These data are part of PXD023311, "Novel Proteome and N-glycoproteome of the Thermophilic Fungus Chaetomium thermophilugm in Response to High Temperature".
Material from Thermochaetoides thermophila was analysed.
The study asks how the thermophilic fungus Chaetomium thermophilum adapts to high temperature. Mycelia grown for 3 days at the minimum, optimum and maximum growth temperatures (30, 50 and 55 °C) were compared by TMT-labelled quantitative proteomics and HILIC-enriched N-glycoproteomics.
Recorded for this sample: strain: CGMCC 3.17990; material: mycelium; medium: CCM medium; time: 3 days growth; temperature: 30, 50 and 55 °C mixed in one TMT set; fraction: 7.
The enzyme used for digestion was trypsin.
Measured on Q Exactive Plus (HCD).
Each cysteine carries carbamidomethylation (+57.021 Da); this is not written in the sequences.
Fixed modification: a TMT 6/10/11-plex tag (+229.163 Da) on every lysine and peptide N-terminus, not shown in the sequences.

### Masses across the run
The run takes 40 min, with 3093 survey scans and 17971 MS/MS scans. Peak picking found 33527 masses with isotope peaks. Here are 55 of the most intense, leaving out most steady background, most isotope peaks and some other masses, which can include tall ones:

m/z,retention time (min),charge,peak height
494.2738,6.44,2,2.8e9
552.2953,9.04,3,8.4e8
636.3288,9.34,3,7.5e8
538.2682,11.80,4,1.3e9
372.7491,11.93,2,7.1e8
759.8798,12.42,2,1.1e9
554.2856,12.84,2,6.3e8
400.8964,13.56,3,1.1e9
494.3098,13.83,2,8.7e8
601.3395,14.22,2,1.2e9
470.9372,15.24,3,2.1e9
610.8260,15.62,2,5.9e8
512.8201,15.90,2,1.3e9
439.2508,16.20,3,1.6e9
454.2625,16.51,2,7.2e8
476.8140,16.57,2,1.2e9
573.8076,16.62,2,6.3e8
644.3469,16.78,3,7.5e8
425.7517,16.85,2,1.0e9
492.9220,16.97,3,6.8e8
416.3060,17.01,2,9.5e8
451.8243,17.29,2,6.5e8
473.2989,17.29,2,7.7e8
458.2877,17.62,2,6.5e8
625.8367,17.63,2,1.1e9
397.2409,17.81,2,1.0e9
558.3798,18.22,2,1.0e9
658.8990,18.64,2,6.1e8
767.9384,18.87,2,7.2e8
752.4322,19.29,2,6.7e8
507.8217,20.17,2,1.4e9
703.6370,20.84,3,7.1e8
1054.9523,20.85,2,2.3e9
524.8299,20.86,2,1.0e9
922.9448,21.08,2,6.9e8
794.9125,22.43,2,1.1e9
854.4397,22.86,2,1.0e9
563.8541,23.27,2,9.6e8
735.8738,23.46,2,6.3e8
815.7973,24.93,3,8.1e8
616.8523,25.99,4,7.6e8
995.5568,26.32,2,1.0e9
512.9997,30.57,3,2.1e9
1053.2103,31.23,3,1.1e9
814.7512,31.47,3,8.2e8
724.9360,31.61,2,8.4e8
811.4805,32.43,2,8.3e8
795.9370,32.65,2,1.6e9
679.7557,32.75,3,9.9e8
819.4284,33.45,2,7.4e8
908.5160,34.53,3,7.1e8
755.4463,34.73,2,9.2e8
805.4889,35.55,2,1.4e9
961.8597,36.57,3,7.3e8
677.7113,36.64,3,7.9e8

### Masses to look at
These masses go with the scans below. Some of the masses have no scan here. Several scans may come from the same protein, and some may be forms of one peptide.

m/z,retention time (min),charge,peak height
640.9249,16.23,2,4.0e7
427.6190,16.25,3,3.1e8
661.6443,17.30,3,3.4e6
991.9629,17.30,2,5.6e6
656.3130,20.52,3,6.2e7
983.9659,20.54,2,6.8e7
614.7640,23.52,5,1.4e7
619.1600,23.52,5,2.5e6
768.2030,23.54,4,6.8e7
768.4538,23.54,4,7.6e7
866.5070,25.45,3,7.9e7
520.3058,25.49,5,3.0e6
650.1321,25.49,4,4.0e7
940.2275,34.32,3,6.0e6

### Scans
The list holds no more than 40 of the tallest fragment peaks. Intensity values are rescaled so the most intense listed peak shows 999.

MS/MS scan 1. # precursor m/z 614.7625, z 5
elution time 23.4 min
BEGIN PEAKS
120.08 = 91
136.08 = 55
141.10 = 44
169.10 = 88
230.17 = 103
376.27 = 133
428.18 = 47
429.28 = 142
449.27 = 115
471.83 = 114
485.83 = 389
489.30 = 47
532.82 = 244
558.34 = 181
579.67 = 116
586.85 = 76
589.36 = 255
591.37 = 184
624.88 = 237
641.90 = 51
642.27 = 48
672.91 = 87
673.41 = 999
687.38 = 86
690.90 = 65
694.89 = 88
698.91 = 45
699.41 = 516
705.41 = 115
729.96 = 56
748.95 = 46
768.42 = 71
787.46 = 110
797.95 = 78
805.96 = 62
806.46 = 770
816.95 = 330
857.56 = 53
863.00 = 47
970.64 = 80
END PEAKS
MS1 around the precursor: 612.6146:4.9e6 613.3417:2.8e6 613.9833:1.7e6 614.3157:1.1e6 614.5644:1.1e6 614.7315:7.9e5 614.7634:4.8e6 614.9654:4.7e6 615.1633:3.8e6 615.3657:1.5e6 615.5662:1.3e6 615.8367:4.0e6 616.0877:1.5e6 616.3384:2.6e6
Peak identities:
mz,ion
376.27,y1
489.30,y4++
532.82,y5++
589.36,y6++
624.88,y7++
673.41,y8++
449.27,y8+++
729.96,y9++
787.46,y10++
857.56,b4
429.28,b4++
970.64,b5
485.83,b5++
591.37,b7++
641.90,b8++
699.41,b9++
748.95,b10++
806.46,b11++
863.00,b12++
690.90,b9-NH3++
797.95,b11-NH3++
141.10,internal PA-CO
169.10,internal PA
428.18,internal PNTD
642.27,internal PNTDVD
230.17,intact tag
Top hit: KGVNLPNTDVDLPALSEKDK, probability 99%

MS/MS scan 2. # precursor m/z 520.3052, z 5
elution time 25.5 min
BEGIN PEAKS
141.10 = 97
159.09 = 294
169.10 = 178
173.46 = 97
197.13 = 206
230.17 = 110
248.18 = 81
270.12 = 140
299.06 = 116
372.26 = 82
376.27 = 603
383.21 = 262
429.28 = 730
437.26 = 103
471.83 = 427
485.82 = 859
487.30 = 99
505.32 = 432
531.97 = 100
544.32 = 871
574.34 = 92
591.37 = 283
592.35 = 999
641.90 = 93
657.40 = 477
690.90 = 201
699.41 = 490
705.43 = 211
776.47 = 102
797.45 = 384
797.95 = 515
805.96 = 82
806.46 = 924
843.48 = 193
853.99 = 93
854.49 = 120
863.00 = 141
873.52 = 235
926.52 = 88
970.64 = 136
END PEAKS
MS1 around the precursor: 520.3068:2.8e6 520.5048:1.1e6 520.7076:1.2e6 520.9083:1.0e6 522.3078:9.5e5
Against scan 1, this peptide measures about 472.29 Da lighter. The peaks in common include that scan's b5, b5++, b7++, b8++, b9++, b11++, b12++ and y1. Moved by the same mass, divided by the ion's charge: that scan's y8++ to 437.26 (y6++ here).
Peak identities:
mz,ion
376.27,y1
505.32,y2
592.35,y3
705.43,y4
776.47,y5
873.52,y6
437.26,y6++
372.26,b3++
429.28,b4++
970.64,b5
485.82,b5++
591.37,b7++
641.90,b8++
699.41,b9++
806.46,b11++
863.00,b12++
574.34,y3-H2O
690.90,b9-NH3++
797.45,b11-H2O++
797.95,b11-NH3++
853.99,b12-H2O++
854.49,b12-NH3++
141.10,internal PA-CO
169.10,internal PA
230.17,intact tag
Top hit: KGVNLPNTDVDLPALSEK, probability 99%

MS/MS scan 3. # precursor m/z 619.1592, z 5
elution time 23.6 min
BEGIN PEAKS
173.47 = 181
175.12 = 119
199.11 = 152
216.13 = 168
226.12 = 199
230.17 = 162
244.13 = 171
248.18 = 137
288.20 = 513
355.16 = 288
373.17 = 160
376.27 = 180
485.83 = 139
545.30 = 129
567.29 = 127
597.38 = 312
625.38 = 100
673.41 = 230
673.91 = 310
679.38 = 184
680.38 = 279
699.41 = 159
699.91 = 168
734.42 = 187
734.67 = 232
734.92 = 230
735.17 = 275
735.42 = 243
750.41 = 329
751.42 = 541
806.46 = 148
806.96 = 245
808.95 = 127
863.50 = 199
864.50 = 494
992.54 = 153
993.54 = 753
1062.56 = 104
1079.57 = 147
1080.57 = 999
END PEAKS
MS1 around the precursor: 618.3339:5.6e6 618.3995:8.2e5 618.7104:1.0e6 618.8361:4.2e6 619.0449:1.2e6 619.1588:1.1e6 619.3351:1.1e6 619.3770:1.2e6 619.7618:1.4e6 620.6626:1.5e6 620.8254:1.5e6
Peak identities:
mz,ion
376.27,y1
673.41,y8++
485.83,b5++
699.41,b9++
808.95,b11-NH3++
230.17,intact tag
673.91,y8++ M+1
699.91,b9++ M+1
Top hit: KGVNLPNTDVDLPALSEKDK plus a sodium ion in place of a proton (+21.982 Da), site not determined, probability 40%

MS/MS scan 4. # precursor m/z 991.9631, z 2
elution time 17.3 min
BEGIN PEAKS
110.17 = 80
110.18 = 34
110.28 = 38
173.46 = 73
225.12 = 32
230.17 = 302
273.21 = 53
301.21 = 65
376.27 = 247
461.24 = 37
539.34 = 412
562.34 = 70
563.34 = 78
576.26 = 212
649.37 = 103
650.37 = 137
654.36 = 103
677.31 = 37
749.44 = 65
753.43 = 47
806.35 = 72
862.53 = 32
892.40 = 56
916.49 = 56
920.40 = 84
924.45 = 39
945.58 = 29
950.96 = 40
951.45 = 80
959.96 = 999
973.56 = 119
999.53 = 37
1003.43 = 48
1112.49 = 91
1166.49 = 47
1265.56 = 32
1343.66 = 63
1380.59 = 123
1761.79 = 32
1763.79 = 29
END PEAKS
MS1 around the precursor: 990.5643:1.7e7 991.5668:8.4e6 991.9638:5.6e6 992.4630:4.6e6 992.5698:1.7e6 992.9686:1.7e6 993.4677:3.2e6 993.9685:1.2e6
Peak identities:
mz,ion
376.27,y1
539.34,y2
654.36,y3
753.43,y4
916.49,y5
301.21,b1
461.24,b2
576.26,b3
677.31,b4
806.35,b5
920.40,b6
999.53,y6-CH4SO
1343.66,y9-CH4SO
1003.43,b7-CH4SO
1166.49,b8-CH4SO
1265.56,b9-CH4SO
1380.59,b10-CH4SO
273.21,a1
892.40,a6
959.96,p-CH4SO++
230.17,intact tag
Top hit: ACDTENM[+15.9949]YVDYK, probability 99%

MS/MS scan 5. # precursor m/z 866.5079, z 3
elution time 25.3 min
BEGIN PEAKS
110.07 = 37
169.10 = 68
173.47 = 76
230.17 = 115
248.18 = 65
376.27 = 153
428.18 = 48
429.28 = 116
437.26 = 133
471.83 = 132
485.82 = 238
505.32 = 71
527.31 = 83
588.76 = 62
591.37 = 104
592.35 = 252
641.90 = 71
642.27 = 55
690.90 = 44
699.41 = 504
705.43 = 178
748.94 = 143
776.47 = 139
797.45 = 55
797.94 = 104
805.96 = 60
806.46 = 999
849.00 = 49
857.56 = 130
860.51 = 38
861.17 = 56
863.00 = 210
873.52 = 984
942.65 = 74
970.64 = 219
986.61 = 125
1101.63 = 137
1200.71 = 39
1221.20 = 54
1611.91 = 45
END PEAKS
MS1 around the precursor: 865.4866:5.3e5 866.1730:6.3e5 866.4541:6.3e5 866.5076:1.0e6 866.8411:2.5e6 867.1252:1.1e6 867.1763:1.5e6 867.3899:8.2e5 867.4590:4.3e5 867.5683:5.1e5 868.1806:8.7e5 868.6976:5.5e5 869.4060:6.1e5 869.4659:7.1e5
Same neutral mass as scan 2, at another charge and at about the same time. The peaks in common include that scan's b12++, y1, y2, y3, y4, y5, y6 and y6++.
Peak identities:
mz,ion
376.27,y1
505.32,y2
592.35,y3
705.43,y4
776.47,y5
873.52,y6
437.26,y6++
986.61,y7
1101.63,y8
1200.71,y9
857.56,b4
429.28,b4++
970.64,b5
485.82,b5++
591.37,b7++
641.90,b8++
699.41,b9++
748.94,b10++
1611.91,b11
806.46,b11++
863.00,b12++
690.90,b9-NH3++
797.45,b11-H2O++
797.94,b11-NH3++
942.65,a5
860.51,p-H2O+++
169.10,internal PA
428.18,internal PNTD
642.27,internal PNTDVD
230.17,intact tag
Top hit: KGVNLPNTDVDLPALSEK, probability 99%

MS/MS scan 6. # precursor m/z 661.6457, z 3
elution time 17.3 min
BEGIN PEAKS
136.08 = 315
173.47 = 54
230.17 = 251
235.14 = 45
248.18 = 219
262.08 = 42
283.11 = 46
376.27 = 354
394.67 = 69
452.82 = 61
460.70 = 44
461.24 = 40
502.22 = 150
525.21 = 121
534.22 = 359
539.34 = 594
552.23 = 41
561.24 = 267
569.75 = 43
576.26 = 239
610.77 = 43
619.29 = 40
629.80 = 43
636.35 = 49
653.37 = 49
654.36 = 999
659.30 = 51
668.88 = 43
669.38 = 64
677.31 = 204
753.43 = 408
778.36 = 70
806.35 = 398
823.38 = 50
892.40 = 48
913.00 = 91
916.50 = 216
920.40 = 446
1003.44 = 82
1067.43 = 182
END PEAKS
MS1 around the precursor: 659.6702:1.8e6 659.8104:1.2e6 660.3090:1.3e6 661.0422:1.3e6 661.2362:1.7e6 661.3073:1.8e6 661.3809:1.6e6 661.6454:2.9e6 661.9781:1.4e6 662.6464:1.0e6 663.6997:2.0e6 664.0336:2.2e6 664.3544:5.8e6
Same neutral mass as scan 4, in a different charge state and at about the same time. Recurring here: scan 4's b4, b5, b6, y1, y2, y3, y4 and y5.
Peak identities:
mz,ion
376.27,y1
539.34,y2
654.36,y3
753.43,y4
916.50,y5
461.24,b2
576.26,b3
677.31,b4
806.35,b5
920.40,b6
1067.43,b7
636.35,y3-H2O
659.30,b4-H2O
1003.44,b7-CH4SO
778.36,a5
892.40,a6
262.08,internal NM[+15.9949]
136.08,imm Y
230.17,intact tag
Top hit: ACDTENM[+15.9949]YVDYK, probability 99%

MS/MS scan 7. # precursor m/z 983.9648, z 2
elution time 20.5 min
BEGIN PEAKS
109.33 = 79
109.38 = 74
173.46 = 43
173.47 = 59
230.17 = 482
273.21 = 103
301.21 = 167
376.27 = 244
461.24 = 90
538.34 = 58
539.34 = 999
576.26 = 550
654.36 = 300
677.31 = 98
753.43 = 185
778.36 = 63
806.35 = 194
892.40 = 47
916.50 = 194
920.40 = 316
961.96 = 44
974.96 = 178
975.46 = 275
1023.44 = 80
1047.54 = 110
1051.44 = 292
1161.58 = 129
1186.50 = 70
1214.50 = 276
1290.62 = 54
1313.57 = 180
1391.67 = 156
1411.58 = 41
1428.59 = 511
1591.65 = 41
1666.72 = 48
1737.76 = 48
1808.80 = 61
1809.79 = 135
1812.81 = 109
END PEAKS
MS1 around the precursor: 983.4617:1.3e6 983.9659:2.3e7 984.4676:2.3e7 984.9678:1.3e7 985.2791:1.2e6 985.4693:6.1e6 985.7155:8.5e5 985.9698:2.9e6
Against scan 4, this peptide measures about 16.00 Da lighter. The peaks in common include scan 4's b4, b5, b6, y1, y2, y3, y4 and y5.
Peak identities:
mz,ion
376.27,y1
539.34,y2
654.36,y3
753.43,y4
916.50,y5
1047.54,y6
1161.58,y7
1290.62,y8
1391.67,y9
1666.72,y11
301.21,b1
461.24,b2
576.26,b3
677.31,b4
806.35,b5
920.40,b6
1051.44,b7
1214.50,b8
1313.57,b9
1428.59,b10
1591.65,b11
1411.58,b10-NH3
273.21,a1
778.36,a5
892.40,a6
1023.44,a7
1186.50,a8
974.96,p-H2O++
975.46,p-NH3++
230.17,intact tag
Top hit: ACDTENMYVDYK, probability 99%

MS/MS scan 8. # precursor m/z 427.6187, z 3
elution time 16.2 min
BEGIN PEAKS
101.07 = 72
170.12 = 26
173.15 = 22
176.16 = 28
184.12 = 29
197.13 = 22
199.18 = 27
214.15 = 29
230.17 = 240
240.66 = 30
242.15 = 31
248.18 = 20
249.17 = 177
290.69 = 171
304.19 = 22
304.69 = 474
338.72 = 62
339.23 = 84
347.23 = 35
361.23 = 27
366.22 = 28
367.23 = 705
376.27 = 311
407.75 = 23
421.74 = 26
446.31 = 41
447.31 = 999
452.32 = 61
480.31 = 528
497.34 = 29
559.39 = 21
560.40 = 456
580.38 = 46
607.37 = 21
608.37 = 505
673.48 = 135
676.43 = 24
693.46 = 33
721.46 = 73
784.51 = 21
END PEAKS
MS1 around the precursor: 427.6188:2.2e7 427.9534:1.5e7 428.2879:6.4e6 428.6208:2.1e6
Peak identities:
mz,ion
376.27,y1
447.31,y2
560.40,y3
673.48,y4
367.23,b1
184.12,b1++
480.31,b2
240.66,b2++
608.37,b3
304.69,b3++
721.46,b4
361.23,b4++
784.51,y5-NH3
339.23,a1
452.32,a2
580.38,a3
693.46,a4
214.15,internal IQ-CO
242.15,internal IQ
101.07,imm Q
230.17,intact tag
Top hit: HIQIIAK, probability 99%

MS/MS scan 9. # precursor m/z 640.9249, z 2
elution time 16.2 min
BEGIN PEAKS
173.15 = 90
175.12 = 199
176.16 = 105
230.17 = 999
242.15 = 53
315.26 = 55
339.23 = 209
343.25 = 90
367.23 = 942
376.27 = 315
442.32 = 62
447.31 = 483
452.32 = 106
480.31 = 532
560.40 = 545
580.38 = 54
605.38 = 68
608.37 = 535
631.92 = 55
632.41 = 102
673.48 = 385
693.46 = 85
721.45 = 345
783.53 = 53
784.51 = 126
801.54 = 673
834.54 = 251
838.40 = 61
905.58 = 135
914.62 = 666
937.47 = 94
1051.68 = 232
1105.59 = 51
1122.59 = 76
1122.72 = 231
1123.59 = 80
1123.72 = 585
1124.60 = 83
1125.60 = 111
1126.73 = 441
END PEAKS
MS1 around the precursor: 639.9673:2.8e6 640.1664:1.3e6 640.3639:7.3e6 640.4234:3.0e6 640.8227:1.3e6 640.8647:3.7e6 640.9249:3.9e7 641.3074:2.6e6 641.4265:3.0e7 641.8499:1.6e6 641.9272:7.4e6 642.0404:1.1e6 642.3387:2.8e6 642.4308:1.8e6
The same neutral mass as scan 8, at another charge and at about the same time. Recurring here: scan 8's b1, b2, b3, b4, y1, y2, y3 and y4.
Peak identities:
mz,ion
376.27,y1
447.31,y2
560.40,y3
673.48,y4
801.54,y5
914.62,y6
367.23,b1
480.31,b2
608.37,b3
721.45,b4
834.54,b5
905.58,b6
784.51,y5-NH3
339.23,a1
452.32,a2
580.38,a3
693.46,a4
631.92,p-H2O++
632.41,p-NH3++
242.15,internal IQ
230.17,intact tag
Top hit: HIQIIAK, probability 99%

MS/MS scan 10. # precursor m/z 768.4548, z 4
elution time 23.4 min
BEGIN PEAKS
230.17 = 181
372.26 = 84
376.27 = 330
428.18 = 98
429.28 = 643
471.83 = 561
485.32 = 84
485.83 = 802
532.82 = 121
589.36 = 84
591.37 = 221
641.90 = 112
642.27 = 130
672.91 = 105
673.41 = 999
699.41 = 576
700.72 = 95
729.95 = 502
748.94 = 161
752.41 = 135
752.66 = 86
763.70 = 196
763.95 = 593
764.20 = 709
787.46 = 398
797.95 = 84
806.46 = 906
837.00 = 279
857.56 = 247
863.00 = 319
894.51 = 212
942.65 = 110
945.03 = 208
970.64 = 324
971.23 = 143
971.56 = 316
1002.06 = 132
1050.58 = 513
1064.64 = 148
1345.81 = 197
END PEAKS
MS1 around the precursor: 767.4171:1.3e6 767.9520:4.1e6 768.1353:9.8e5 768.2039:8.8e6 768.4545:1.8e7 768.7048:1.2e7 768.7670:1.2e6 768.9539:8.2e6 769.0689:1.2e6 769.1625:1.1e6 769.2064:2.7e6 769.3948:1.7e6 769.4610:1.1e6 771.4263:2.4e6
Peak identities:
mz,ion
376.27,y1
1064.64,y5
532.82,y5++
589.36,y6++
1345.81,y8
673.41,y8++
729.95,y9++
787.46,y10++
837.00,y11++
894.51,y12++
945.03,y13++
1002.06,y14++
1050.58,y15++
700.72,y15+++
372.26,b3++
857.56,b4
429.28,b4++
970.64,b5
485.83,b5++
591.37,b7++
641.90,b8++
699.41,b9++
748.94,b10++
806.46,b11++
863.00,b12++
797.95,b11-NH3++
942.65,a5
763.70,p-H2O++++
763.95,p-NH3++++
428.18,internal PNTD
642.27,internal PNTDVD
230.17,intact tag
764.20,p-NH3++++ M+1
Top hit: KGVNLPNTDVDLPALSEKDK picked at isotope +1, probability 99%

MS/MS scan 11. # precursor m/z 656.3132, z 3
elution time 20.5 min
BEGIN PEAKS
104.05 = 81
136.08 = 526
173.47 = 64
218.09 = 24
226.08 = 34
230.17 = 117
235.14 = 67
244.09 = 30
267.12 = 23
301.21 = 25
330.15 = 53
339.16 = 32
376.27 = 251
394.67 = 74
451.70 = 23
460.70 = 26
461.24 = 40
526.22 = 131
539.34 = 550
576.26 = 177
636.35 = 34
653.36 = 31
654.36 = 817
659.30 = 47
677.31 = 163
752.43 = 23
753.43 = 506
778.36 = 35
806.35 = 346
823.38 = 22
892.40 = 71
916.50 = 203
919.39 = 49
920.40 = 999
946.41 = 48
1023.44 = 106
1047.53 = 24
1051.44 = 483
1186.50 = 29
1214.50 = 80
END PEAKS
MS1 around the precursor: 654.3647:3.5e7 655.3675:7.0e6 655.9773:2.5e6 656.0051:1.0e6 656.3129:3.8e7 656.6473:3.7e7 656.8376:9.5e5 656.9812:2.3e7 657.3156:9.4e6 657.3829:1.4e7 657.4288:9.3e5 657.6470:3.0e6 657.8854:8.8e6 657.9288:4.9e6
Same neutral mass as scan 7, at another charge and at about the same time. The peaks in common include scan 7's b7, b8, y1, y2, y3, y4, y5 and y6.
Peak identities:
mz,ion
376.27,y1
539.34,y2
654.36,y3
753.43,y4
916.50,y5
1047.53,y6
301.21,b1
461.24,b2
576.26,b3
677.31,b4
806.35,b5
920.40,b6
1051.44,b7
1214.50,b8
636.35,y3-H2O
659.30,b4-H2O
778.36,a5
892.40,a6
1023.44,a7
1186.50,a8
226.08,internal EN-H2O
244.09,internal EN
104.05,imm M
136.08,imm Y
230.17,intact tag
Top hit: ACDTENMYVDYK, probability 99%

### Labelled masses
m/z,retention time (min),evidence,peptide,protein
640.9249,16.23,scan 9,HIQIIAK,Pyruvate kinase (G0S2N6)
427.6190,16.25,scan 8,HIQIIAK,Pyruvate kinase (G0S2N6)
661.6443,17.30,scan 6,ACDTENM[+15.9949]YVDYK,Pyruvate kinase (G0S2N6)
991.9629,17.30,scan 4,ACDTENM[+15.9949]YVDYK,Pyruvate kinase (G0S2N6)
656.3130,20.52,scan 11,ACDTENMYVDYK,Pyruvate kinase (G0S2N6)
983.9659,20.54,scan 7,ACDTENMYVDYK,Pyruvate kinase (G0S2N6)
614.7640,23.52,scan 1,KGVNLPNTDVDLPALSEKDK,Pyruvate kinase (G0S2N6)
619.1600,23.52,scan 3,KGVNLPNTDVDLPALSEKDK with a sodium ion in place of a proton (+21.982 Da) (unlocalised) (only a guess),"Pyruvate kinase (G0S2N6), if the peptide is right"
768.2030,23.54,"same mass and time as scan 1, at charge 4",KGVNLPNTDVDLPALSEKDK,Pyruvate kinase (G0S2N6)
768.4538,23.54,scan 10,KGVNLPNTDVDLPALSEKDK picked at isotope +1,Pyruvate kinase (G0S2N6)
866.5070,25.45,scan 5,KGVNLPNTDVDLPALSEK,Pyruvate kinase (G0S2N6)
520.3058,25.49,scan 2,KGVNLPNTDVDLPALSEK,Pyruvate kinase (G0S2N6)
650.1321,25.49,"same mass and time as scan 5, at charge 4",KGVNLPNTDVDLPALSEK,Pyruvate kinase (G0S2N6)
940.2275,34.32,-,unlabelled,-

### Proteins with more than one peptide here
- Scans 1, 2, 4, 5, 6, 7, 8, 9, 10 and 11: 4 peptides of Pyruvate kinase (CTHT_0017880, G0S2N6, Chaetomium thermophilum). These scans cover residues 133-144, 190-209 and 247-253 of its 528 residues. Scan 3 may belong here too.